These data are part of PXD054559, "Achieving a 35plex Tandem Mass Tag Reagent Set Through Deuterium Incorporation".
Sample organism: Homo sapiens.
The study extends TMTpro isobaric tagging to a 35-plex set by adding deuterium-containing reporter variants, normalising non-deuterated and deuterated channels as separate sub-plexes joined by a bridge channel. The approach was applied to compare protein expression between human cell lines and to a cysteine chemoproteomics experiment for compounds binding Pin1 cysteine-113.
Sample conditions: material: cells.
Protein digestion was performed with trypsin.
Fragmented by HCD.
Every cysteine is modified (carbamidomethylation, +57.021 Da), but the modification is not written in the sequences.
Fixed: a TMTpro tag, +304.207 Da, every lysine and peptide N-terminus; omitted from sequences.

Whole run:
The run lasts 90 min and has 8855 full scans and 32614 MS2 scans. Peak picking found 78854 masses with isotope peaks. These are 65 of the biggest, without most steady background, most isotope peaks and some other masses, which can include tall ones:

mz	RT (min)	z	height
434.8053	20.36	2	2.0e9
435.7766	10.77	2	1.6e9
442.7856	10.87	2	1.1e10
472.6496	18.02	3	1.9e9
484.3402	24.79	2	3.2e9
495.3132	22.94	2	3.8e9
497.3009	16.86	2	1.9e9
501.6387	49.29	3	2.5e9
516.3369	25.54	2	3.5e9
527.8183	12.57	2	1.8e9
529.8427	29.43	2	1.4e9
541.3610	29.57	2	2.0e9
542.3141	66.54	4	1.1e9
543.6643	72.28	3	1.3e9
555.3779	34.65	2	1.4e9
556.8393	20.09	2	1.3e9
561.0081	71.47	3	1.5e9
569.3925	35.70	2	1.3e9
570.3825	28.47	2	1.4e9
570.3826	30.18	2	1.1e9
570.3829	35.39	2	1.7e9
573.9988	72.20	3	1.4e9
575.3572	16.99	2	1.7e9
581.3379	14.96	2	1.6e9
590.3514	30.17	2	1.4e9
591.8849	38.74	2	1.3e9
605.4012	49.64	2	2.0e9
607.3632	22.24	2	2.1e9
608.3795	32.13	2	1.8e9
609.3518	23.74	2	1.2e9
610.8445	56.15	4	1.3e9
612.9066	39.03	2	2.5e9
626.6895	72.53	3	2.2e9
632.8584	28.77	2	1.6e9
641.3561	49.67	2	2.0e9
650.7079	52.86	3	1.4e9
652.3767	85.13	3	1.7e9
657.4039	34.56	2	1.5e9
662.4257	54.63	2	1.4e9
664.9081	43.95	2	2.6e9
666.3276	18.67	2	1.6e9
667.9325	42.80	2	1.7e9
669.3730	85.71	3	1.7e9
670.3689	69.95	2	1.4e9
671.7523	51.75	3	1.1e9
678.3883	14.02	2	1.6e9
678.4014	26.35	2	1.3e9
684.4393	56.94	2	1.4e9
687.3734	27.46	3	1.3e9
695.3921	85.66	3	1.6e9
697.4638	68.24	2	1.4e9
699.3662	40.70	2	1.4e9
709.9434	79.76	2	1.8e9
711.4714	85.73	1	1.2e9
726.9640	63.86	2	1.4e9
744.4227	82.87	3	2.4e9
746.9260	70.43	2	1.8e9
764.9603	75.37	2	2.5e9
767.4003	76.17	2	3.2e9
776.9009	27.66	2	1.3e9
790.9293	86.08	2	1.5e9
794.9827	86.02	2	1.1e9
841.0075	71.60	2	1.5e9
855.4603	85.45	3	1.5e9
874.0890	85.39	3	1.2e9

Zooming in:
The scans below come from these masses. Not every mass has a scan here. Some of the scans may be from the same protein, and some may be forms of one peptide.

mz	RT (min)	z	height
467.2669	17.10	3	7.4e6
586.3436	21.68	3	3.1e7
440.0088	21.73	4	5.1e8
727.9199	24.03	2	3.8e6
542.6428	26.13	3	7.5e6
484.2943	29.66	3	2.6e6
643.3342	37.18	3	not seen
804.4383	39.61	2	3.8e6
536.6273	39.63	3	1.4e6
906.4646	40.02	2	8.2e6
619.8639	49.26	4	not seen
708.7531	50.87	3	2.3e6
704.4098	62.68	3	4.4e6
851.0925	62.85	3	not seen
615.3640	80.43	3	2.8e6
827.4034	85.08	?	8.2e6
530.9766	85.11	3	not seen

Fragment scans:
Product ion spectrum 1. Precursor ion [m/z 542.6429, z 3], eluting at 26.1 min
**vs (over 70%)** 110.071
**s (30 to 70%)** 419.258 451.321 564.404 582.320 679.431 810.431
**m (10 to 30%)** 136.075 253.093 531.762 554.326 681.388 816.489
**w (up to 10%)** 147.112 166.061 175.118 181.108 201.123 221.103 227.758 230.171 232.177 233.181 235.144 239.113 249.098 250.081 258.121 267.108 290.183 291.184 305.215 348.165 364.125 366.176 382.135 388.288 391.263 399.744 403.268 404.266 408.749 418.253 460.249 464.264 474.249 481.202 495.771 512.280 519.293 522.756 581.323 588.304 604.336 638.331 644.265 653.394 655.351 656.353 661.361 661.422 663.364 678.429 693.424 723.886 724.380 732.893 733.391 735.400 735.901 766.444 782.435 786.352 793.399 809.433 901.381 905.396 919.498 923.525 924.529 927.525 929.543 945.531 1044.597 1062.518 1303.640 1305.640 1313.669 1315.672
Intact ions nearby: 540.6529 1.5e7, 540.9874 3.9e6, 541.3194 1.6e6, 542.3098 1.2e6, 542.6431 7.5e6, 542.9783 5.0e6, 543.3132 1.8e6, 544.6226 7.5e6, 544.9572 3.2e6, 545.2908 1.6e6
First choice: NYVEHDLK 0.99
Source protein: Cyclin-dependent kinase 11B (CDK11B, P21127) (or a close relative)
Matched peaks: 110.071 (H immonium); 136.075 (Y immonium); 239.113 (internal-EH-CO); 249.098 (internal-EH-H2O); 253.093 (internal-HD); 267.108 (internal-EH); 305.215 (intact tag); 348.165 (internal-VEH-H2O); 364.125 (internal-EHD-H2O); 366.176 (internal-VEH); 382.135 (internal-EHD); 391.263 (a(1)); 399.744 (y(4)-H2O(2+)); 408.749 (y(4)(2+)); 419.258 (b(1)); 451.321 (y(1)); 464.264 (y(5)-H2O(2+)); 474.249 (b(5)(2+)); 481.202 (internal-VEHD); 522.756 (b(6)-H2O(2+)); 531.762 (b(6)(2+)); 554.326 (a(2)); 564.404 (y(2)); 582.320 (b(2)); 588.304 (b(7)(2+)); 604.336 (y(7)(2+)); 653.394 (a(3)); 661.422 (y(3)-H2O); 679.431 (y(3)); 681.388 (b(3)); 782.435 (a(4)); 793.399 (b(4)-NH3); 810.431 (b(4)); 816.489 (y(4)); 927.525 (y(5)-H2O); 945.531 (y(5)); 1044.597 (y(6)); 1062.518 (b(6))

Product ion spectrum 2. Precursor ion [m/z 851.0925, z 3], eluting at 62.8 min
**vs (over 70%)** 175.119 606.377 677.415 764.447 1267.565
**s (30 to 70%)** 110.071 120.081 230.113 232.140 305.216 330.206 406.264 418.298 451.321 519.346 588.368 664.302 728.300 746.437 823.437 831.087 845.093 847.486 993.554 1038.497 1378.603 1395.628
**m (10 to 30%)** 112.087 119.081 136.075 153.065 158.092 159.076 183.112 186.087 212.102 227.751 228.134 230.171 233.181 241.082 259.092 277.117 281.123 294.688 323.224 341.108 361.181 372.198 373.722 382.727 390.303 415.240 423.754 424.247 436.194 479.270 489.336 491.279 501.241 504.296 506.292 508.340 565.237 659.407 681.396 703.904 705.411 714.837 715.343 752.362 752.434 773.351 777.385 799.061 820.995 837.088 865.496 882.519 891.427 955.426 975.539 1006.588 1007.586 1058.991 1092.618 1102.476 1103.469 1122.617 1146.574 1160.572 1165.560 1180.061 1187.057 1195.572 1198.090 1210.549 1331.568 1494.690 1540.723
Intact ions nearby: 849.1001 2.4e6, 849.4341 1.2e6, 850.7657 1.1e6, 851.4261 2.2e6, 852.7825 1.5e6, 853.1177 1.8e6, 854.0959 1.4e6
First choice: TISASTQVQGGDFNLYENM[+15.9949]R 0.90
Source protein: Dihydropyrimidinase-related protein 5 (DPYSL5, Q9BPU6)
Matched peaks: 112.087 (R-NH3 immonium); 120.081 (F immonium); 136.075 (Y immonium); 153.065 (y(2)-NH3(2+)); 158.092 (y(1)-NH3); 175.119 (y(1)); 305.216 (intact tag); 372.198 (y(3)-CH4SO); 406.264 (b(1)); 436.194 (y(3)); 501.241 (y(4)-CH4SO); 519.346 (b(2)); 565.237 (y(4)); 588.368 (b(3)-H2O); 606.377 (b(3)); 659.407 (b(4)-H2O); 664.302 (y(5)-CH4SO); 677.415 (b(4)); 728.300 (y(5)); 746.437 (b(5)-H2O); 764.447 (b(5)); 777.385 (y(6)-CH4SO); 847.486 (b(6)-H2O); 865.496 (b(6)); 891.427 (y(7)-CH4SO); 955.426 (y(7)); 975.539 (b(7)-H2O); 993.554 (b(7)); 1038.497 (y(8)-CH4SO); 1092.618 (b(8)); 1210.549 (y(10)-CH4SO); 1267.565 (y(11)-CH4SO); 1331.568 (y(11)); 1395.628 (y(12)-CH4SO); 1494.690 (y(13)-CH4SO)

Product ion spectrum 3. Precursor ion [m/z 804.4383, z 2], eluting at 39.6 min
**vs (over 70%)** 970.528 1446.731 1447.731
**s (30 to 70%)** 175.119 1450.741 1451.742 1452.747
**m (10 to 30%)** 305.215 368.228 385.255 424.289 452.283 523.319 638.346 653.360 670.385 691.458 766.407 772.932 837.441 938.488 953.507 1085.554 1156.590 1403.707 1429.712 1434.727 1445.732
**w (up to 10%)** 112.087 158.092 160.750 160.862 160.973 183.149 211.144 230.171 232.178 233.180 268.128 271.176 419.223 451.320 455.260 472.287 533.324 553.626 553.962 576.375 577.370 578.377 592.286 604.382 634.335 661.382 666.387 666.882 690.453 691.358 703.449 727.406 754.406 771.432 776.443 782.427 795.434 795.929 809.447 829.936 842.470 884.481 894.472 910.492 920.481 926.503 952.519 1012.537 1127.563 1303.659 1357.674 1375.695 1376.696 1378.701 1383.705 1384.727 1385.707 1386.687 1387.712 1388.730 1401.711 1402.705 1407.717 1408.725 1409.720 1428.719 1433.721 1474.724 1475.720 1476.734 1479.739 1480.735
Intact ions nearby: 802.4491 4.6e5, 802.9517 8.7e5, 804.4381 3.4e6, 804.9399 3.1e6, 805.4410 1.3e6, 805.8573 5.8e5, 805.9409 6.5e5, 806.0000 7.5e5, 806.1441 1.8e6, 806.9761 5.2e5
First choice: FADQATPTSPIR 0.99
Source protein: Filamin-A (FLNA, P21333)
Matched peaks: 112.087 (R-NH3 immonium); 158.092 (y(1)-NH3); 175.119 (y(1)); 271.176 (y(2)-NH3); 305.215 (intact tag); 368.228 (y(3)-NH3); 385.255 (y(3)); 424.289 (a(1)); 452.283 (b(1)); 455.260 (y(4)-NH3); 472.287 (y(4)); 523.319 (b(2)); 638.346 (b(3)); 653.360 (y(6)-NH3); 670.385 (y(6)); 754.406 (y(7)-NH3); 766.407 (b(4)); 771.432 (y(7)); 795.434 (parent-H2O(2+)); 795.929 (parent-NH3(2+)); 809.447 (a(5)); 837.441 (b(5)); 842.470 (y(8)); 910.492 (a(6)); 920.481 (b(6)-H2O); 938.488 (b(6)); 952.519 (y(9)-H2O); 953.507 (y(9)-NH3); 970.528 (y(9)); 1085.554 (y(10)); 1156.590 (y(11))

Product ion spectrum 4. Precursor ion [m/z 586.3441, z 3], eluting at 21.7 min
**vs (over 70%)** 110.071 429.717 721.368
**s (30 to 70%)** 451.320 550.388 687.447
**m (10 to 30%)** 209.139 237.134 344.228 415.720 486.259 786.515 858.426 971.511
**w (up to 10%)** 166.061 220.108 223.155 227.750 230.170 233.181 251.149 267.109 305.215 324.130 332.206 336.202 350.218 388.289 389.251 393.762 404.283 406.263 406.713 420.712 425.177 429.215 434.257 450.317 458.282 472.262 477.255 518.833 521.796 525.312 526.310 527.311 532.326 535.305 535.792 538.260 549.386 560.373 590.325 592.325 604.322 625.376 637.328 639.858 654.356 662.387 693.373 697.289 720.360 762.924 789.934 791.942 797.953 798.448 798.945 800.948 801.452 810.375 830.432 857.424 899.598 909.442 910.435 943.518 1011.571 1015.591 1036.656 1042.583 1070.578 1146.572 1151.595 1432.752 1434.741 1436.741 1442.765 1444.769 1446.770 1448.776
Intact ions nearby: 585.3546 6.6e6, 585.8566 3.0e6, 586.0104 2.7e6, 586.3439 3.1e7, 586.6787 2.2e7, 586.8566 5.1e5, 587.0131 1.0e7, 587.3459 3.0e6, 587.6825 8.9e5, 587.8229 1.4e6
First choice: ETGEHLVHVK 0.99
Source protein: Filamin-A (FLNA, P21333)
Matched peaks: 110.071 (H immonium); 209.139 (internal-VH-CO); 223.155 (internal-HL-CO); 237.134 (internal-VH); 251.149 (internal-HL); 267.109 (internal-EH); 305.215 (intact tag); 324.130 (internal-GEH); 336.202 (internal-VHV); 344.228 (y(3)(2+)); 350.218 (internal-HLV); 393.762 (y(4)(2+)); 406.263 (a(1)); 420.712 (b(5)-H2O(2+)); 425.177 (internal-TGEH); 429.717 (b(5)(2+)); 434.257 (b(1)); 451.320 (y(1)); 477.255 (b(6)-H2O(2+)); 486.259 (b(6)(2+)); 518.833 (y(6)(2+)); 535.305 (b(2)); 535.792 (b(7)(2+)); 550.388 (y(2)); 592.325 (b(3)); 604.322 (b(8)(2+)); 662.387 (y(9)(2+)); 687.447 (y(3)); 693.373 (a(4)); 721.368 (b(4)); 786.515 (y(4)); 830.432 (a(5)); 858.426 (b(5)); 899.598 (y(5)); 943.518 (a(6)); 971.511 (b(6)); 1036.656 (y(6)); 1042.583 (a(7)); 1070.578 (b(7))

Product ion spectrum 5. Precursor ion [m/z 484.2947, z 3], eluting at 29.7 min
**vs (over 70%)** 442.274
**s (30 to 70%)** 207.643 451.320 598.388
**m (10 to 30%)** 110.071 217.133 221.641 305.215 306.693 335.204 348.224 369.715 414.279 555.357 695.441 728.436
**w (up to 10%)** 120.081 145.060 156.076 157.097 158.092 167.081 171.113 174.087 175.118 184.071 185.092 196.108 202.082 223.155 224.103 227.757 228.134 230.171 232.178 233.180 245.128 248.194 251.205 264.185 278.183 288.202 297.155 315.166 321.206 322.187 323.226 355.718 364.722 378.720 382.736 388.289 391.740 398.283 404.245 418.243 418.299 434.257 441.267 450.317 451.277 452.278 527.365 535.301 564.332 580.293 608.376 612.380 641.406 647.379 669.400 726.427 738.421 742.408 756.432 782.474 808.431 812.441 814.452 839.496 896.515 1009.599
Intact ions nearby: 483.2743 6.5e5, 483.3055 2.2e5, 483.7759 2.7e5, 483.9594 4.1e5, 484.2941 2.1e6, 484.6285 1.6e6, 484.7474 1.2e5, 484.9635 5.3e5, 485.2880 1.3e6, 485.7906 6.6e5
First choice: HIGGSPFK 0.99
Source protein: Filamin-A (FLNA, P21333)
Matched peaks: 110.071 (H immonium); 120.081 (F immonium); 145.060 (internal-GS); 157.097 (internal-SP-CO); 167.081 (internal-SP-H2O); 171.113 (internal-IG); 184.071 (internal-GGS-H2O); 185.092 (internal-SP); 202.082 (internal-GGS); 217.133 (internal-PF-CO); 221.641 (b(1)(2+)); 228.134 (internal-IGG); 245.128 (internal-PF); 278.183 (b(2)(2+)); 305.215 (intact tag); 306.693 (b(3)(2+)); 315.166 (internal-IGGS); 335.204 (b(4)(2+)); 348.224 (y(3)(2+)); 369.715 (b(5)-H2O(2+)); 378.720 (b(5)(2+)); 382.736 (y(4)-H2O(2+)); 391.740 (y(4)(2+)); 414.279 (a(1)); 418.243 (b(6)-H2O(2+)); 442.274 (b(1)); 451.320 (y(1)); 527.365 (a(2)); 555.357 (b(2)); 598.388 (y(2)); 612.380 (b(3)); 641.406 (a(4)); 669.400 (b(4)); 695.441 (y(3)); 728.436 (a(5)); 738.421 (b(5)-H2O); 756.432 (b(5)); 782.474 (y(4)); 839.496 (y(5)); 896.515 (y(6)); 1009.599 (y(7))

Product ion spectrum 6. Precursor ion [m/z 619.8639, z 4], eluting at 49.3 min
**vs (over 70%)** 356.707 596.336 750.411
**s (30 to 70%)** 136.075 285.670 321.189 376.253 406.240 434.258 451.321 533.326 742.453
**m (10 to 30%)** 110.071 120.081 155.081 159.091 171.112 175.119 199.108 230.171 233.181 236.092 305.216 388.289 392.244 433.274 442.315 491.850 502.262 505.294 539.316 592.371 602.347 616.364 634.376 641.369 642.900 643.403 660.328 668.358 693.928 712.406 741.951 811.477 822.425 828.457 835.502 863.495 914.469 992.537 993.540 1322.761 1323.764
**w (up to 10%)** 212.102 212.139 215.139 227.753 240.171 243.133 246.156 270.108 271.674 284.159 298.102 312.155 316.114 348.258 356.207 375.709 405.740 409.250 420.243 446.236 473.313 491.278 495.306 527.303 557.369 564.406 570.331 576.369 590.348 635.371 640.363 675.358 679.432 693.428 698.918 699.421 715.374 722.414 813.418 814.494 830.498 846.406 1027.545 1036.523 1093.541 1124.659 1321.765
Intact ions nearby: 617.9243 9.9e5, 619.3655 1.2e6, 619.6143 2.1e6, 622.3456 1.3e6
First choice: AYGPGIEPTGNMVKK isolated at M+2 0.99
Source protein: Filamin-A (FLNA, P21333)
Matched peaks: 136.075 (Y immonium); 212.102 (internal-GPG); 305.216 (intact tag); 348.258 (a(1)); 376.253 (b(1)); 442.315 (y(2)(2+)); 451.321 (y(1)); 491.850 (y(3)(2+)); 539.316 (b(2)); 557.369 (y(4)(2+)); 596.336 (b(3)); 642.900 (y(6)(2+)); 643.403 (y(6)(2+) iso1); 693.428 (y(7)(2+)); 693.928 (y(7)(2+) iso1); 722.414 (a(5)); 741.951 (y(8)(2+)); 742.453 (y(8)(2+) iso1); 750.411 (b(5)); 835.502 (a(6)); 863.495 (b(6)); 992.537 (b(7)); 993.540 (b(7) iso1)

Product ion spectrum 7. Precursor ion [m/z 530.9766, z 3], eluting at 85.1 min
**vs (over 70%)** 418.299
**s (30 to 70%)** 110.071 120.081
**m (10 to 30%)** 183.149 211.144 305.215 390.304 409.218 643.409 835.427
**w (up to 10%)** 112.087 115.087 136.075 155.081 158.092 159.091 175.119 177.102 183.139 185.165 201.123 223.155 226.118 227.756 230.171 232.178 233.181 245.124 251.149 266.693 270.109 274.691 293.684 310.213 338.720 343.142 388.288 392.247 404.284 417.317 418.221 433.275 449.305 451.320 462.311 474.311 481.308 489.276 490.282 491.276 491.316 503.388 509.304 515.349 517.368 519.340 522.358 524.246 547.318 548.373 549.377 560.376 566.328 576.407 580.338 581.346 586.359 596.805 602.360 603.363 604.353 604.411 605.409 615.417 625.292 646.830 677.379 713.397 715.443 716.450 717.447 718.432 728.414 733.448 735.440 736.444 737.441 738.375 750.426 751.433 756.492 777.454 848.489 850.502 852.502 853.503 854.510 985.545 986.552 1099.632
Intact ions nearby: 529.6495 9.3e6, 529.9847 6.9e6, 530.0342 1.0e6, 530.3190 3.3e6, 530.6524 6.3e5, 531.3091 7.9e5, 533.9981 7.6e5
First choice: LPQLPITN[+0.9840]FSR 0.99
Source protein: Filamin-A (FLNA, P21333)
Matched peaks: 112.087 (R-NH3 immonium); 120.081 (F immonium); 158.092 (y(1)-NH3); 175.119 (y(1)); 183.149 (internal-LP-CO); 211.144 (internal-LP); 226.118 (internal-PQ); 245.124 (y(2)-NH3); 305.215 (intact tag); 390.304 (a(1)); 409.218 (y(3)); 418.221 (y(7)(2+)); 418.299 (b(1)); 515.349 (b(2)); 524.246 (y(4)); 615.417 (a(3)); 625.292 (y(5)); 643.409 (b(3)); 738.375 (y(6)); 756.492 (b(4)); 835.427 (y(7))

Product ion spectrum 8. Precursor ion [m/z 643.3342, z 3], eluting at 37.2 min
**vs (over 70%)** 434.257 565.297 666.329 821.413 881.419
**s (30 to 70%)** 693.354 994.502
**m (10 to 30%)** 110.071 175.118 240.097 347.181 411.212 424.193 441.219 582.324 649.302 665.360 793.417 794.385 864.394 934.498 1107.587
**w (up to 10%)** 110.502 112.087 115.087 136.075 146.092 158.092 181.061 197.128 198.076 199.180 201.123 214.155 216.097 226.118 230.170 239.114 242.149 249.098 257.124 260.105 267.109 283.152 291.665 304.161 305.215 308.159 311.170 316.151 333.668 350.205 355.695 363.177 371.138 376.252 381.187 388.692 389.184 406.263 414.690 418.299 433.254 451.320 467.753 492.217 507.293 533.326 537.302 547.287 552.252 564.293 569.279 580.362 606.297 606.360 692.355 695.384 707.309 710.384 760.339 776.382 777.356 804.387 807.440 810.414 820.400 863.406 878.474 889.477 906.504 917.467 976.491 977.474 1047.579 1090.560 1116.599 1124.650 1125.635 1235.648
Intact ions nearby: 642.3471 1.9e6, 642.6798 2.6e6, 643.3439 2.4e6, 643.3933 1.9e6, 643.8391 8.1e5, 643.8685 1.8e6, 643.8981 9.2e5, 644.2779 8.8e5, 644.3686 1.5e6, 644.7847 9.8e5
First choice: EMQQLLSQPQHER 0.99
Source protein: TNFAIP3-interacting protein 2 (TNIP2, Q8NFZ5)
Matched peaks: 110.071 (H immonium); 112.087 (R-NH3 immonium); 158.092 (y(1)-NH3); 175.118 (y(1)); 201.123 (internal-LS); 214.155 (internal-QL-CO); 216.097 (internal-SQ); 226.118 (internal-QP); 239.114 (internal-HE-CO); 242.149 (internal-QL); 249.098 (internal-HE-H2O); 257.124 (internal-QQ); 260.105 (internal-MQ); 267.109 (internal-HE); 304.161 (y(2)); 305.215 (intact tag); 333.668 (y(5)(2+)); 363.177 (internal-PQH); 388.692 (y(6)-H2O(2+)); 389.184 (y(6)-NH3(2+)); 406.263 (a(1)); 424.193 (y(3)-NH3); 434.257 (b(1)); 441.219 (y(3)); 492.217 (internal-PQHE); 537.302 (a(2)); 547.287 (b(2)-H2O); 552.252 (y(4)-NH3); 565.297 (b(2)); 569.279 (y(4)); 649.302 (y(5)-NH3); 665.360 (a(3)); 666.329 (y(5)); 693.354 (b(3)); 776.382 (y(6)-H2O); 777.356 (y(6)-NH3); 793.417 (a(4)); 794.385 (y(6)); 804.387 (b(4)-NH3); 821.413 (b(4)); 863.406 (y(7)-H2O); 864.394 (y(7)-NH3); 881.419 (y(7)); 906.504 (a(5)); 917.467 (b(5)-NH3); 934.498 (b(5)); 976.491 (y(8)-H2O); 977.474 (y(8)-NH3); 994.502 (y(8)); 1047.579 (b(6)); 1090.560 (y(9)-NH3); 1107.587 (y(9)); 1116.599 (b(7)-H2O); 1235.648 (y(10))

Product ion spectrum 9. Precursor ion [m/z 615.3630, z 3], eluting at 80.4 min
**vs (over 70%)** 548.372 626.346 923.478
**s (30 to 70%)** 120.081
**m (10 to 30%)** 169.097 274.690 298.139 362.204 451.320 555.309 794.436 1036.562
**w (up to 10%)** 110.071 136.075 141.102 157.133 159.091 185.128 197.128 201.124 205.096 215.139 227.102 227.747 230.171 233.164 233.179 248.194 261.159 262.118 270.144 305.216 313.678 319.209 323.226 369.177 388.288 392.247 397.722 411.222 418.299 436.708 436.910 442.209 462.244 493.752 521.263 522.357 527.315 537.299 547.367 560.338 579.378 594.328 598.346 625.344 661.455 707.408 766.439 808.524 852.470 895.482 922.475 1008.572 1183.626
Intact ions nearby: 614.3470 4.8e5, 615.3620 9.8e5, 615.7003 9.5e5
First choice: SYAPAEIFLPK 0.99
Source protein: Single-strand DNA endonuclease ASTE1 (ASTE1, Q2TB18)
Matched peaks: 120.081 (F immonium); 136.075 (Y immonium); 141.102 (internal-AP-CO); 169.097 (internal-AP); 233.164 (internal-IF-CO); 261.159 (internal-IF); 274.690 (y(2)(2+)); 298.139 (internal-PAE); 305.216 (intact tag); 369.177 (internal-APAE); 392.247 (b(1)); 411.222 (internal-PAEI); 451.320 (y(1)); 527.315 (a(2)); 537.299 (b(2)-H2O); 548.372 (y(2)); 555.309 (b(2)); 598.346 (a(3)); 626.346 (b(3)); 661.455 (y(3)); 766.439 (a(5)); 794.436 (b(5)); 808.524 (y(4)); 895.482 (a(6)); 923.478 (b(6)); 1008.572 (a(7)); 1036.562 (b(7)); 1183.626 (b(8))

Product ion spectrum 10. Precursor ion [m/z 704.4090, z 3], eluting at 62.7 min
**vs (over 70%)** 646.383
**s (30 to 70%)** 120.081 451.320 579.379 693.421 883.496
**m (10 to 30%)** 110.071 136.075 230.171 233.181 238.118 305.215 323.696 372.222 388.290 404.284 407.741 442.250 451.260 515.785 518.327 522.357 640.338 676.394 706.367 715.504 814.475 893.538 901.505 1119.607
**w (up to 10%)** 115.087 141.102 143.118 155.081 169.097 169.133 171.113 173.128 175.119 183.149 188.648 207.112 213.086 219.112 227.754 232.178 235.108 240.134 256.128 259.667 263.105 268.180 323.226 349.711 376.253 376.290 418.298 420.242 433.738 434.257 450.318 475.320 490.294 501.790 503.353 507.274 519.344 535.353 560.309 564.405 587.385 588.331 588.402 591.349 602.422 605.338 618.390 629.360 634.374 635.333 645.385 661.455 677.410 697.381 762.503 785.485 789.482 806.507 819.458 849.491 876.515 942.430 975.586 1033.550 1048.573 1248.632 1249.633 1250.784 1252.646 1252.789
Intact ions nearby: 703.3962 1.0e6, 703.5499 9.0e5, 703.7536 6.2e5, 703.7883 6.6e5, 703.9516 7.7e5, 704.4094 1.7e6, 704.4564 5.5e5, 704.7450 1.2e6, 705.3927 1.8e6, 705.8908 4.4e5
First choice: VNQPASFAVSLNGAK 0.99
Source protein: Filamin-A (FLNA, P21333)
Matched peaks: 120.081 (F immonium); 141.102 (internal-PA-CO); 143.118 (internal-AV-CO); 169.097 (internal-PA); 171.113 (internal-AV); 207.112 (internal-SF-CO); 219.112 (internal-FA); 235.108 (internal-SF); 238.118 (internal-PAS-H2O); 256.128 (internal-PAS); 305.215 (intact tag); 376.290 (a(1)); 404.284 (b(1)); 451.320 (y(1)); 518.327 (b(2)); 522.357 (y(2)); 579.379 (y(3)); 618.390 (a(3)); 629.360 (b(3)-NH3); 646.383 (b(3)); 676.394 (y(4)-NH3); 693.421 (y(4)); 789.482 (y(5)-NH3); 806.507 (y(5)); 814.475 (b(5)); 876.515 (y(6)-NH3); 883.496 (b(6)-H2O); 893.538 (y(6)); 901.505 (b(6)); 975.586 (y(7)-NH3); 1048.573 (b(7)); 1119.607 (b(8))

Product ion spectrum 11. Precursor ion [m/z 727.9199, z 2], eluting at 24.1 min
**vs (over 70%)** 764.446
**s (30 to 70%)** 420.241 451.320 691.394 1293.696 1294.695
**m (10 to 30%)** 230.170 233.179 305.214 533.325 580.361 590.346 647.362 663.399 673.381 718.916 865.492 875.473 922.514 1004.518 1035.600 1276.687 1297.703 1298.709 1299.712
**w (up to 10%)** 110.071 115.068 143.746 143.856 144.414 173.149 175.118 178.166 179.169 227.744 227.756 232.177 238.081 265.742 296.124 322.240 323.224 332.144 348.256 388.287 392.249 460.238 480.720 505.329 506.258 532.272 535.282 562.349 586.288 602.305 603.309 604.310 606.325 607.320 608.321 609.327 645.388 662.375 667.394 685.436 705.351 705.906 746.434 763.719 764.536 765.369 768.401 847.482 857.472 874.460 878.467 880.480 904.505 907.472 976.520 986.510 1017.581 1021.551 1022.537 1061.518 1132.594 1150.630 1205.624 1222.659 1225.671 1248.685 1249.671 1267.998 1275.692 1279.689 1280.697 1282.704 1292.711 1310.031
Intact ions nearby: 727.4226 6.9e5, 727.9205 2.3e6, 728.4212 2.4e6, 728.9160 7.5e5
First choice: DLGTPSEK 0.99
Source protein: Cyclin-dependent kinase 11B (CDK11B, P21127)
Matched peaks: 305.214 (intact tag); 392.249 (a(1)); 420.241 (b(1)); 451.320 (y(1)); 505.329 (a(2)); 533.325 (b(2)); 562.349 (a(3)); 580.361 (y(2)); 590.346 (b(3)); 663.399 (a(4)); 667.394 (y(3)); 673.381 (b(4)-H2O); 691.394 (b(4)); 718.916 (parent-H2O(2+)); 746.434 (y(4)-H2O); 764.446 (y(4)); 847.482 (y(5)-H2O); 857.472 (b(6)-H2O); 865.492 (y(5)); 875.473 (b(6)); 904.505 (y(6)-H2O); 922.514 (y(6)); 976.520 (a(7)); 986.510 (b(7)-H2O); 1004.518 (b(7)); 1017.581 (y(7)-H2O); 1035.600 (y(7))

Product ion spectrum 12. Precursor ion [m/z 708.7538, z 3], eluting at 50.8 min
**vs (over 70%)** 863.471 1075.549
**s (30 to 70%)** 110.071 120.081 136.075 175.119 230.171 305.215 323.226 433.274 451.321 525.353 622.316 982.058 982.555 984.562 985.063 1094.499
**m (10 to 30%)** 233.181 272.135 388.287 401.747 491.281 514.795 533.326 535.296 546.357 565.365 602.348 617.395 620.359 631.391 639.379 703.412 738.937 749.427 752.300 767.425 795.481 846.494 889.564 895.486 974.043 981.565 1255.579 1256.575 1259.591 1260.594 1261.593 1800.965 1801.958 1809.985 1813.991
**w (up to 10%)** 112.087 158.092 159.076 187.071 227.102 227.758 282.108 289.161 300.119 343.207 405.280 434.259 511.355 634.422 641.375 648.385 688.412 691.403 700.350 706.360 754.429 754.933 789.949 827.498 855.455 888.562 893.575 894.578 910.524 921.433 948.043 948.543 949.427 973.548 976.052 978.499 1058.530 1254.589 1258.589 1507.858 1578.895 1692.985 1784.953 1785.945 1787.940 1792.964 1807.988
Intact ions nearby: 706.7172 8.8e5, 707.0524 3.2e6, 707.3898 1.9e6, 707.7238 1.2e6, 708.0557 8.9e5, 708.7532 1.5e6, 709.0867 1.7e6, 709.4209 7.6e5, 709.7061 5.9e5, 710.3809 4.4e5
First choice: QLAKPDNTLFVNR 0.99
Source protein: Vacuolar protein sorting-associated protein 8 homolog (VPS8, Q8N3P4)
Matched peaks: 112.087 (R-NH3 immonium); 120.081 (F immonium); 158.092 (y(1)-NH3); 175.119 (y(1)); 272.135 (y(2)-NH3); 289.161 (y(2)); 305.215 (intact tag); 405.280 (a(1)); 433.274 (b(1)); 525.353 (b(4)(2+)); 535.296 (y(4)); 546.357 (b(2)); 565.365 (b(5)-NH3(2+)); 617.395 (b(3)); 631.391 (b(6)(2+)); 648.385 (y(5)); 688.412 (b(7)(2+)); 738.937 (b(8)(2+)); 749.427 (y(6)); 754.429 (y(10)(2+)); 754.933 (y(10)(2+) iso1); 789.949 (y(11)(2+)); 795.481 (b(9)(2+)); 846.494 (y(12)(2+)); 863.471 (y(7)); 978.499 (y(8)); 1058.530 (y(9)-NH3); 1075.549 (y(9)); 1507.858 (y(10)); 1578.895 (y(11))

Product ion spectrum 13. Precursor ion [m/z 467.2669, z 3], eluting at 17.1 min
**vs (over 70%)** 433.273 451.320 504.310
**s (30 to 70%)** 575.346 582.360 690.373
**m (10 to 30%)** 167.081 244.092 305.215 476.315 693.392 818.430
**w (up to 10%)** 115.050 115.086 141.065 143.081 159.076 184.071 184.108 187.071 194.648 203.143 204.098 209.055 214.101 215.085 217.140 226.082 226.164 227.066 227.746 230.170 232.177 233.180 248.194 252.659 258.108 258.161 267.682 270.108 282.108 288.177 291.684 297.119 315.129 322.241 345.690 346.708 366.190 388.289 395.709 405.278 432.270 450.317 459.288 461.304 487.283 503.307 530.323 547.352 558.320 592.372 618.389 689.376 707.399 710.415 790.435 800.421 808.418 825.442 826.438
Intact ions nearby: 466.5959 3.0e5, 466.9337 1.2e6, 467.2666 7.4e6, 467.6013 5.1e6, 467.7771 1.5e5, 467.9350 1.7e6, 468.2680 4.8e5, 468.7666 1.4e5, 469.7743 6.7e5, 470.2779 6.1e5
First choice: QAADQMK 0.99
Source protein: Radixin (RDX, P35241)
Matched peaks: 115.086 (internal-AA-CO); 143.081 (internal-AA); 159.076 (internal-AD-CO); 187.071 (internal-AD); 226.164 (y(1)(2+)); 244.092 (internal-DQ); 258.108 (internal-AAD); 291.684 (y(2)(2+)); 305.215 (intact tag); 315.129 (internal-ADQ); 405.278 (a(1)); 433.273 (b(1)); 451.320 (y(1)); 476.315 (a(2)); 487.283 (b(2)-NH3); 504.310 (b(2)); 547.352 (a(3)); 558.320 (b(3)-NH3); 575.346 (b(3)); 582.360 (y(2)); 690.373 (b(4)); 693.392 (y(3)-NH3); 710.415 (y(3)); 790.435 (a(5)); 800.421 (b(5)-H2O); 808.418 (y(4)-NH3); 818.430 (b(5)); 825.442 (y(4))

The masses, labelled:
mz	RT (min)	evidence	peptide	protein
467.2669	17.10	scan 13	QAADQMK	RDX
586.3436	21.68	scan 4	ETGEHLVHVK	FLNA
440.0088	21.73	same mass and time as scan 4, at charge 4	ETGEHLVHVK	FLNA
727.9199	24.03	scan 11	DLGTPSEK	CDK11B
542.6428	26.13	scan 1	NYVEHDLK	CDK11B (or a close relative)
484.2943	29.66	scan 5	HIGGSPFK	FLNA
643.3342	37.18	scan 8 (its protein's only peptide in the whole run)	EMQQLLSQPQHER	TNIP2 (rests on one peptide)
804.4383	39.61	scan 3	FADQATPTSPIR	FLNA
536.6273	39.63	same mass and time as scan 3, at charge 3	FADQATPTSPIR	FLNA
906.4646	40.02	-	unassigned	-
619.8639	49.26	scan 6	AYGPGIEPTGNMVKK isolated at M+2	FLNA
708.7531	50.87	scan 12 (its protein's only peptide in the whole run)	QLAKPDNTLFVNR	VPS8 (rests on one peptide)
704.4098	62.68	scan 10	VNQPASFAVSLNGAK	FLNA
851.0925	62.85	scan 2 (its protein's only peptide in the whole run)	TISASTQVQGGDFNLYENM[+15.9949]R	DPYSL5 (rests on one peptide)
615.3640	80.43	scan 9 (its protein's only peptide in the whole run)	SYAPAEIFLPK	ASTE1 (rests on one peptide)
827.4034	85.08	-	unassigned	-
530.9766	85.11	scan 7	LPQLPITN[+0.9840]FSR	FLNA

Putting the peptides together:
- Scans 1 and 11: 2 peptides of Cyclin-dependent kinase 11B (CDK11B, P21127). These scans cover residues 517-524 and 653-660 of its 795 residues. 1 of the peptides could also come from a close relative.
- Scans 3, 4, 5, 6, 7 and 10: 6 peptides of Filamin-A (FLNA, P21333). These scans cover residues 180-190, 286-300, 852-863, 2015-2024, 2347-2361 and 2506-2513 of its 2647 residues.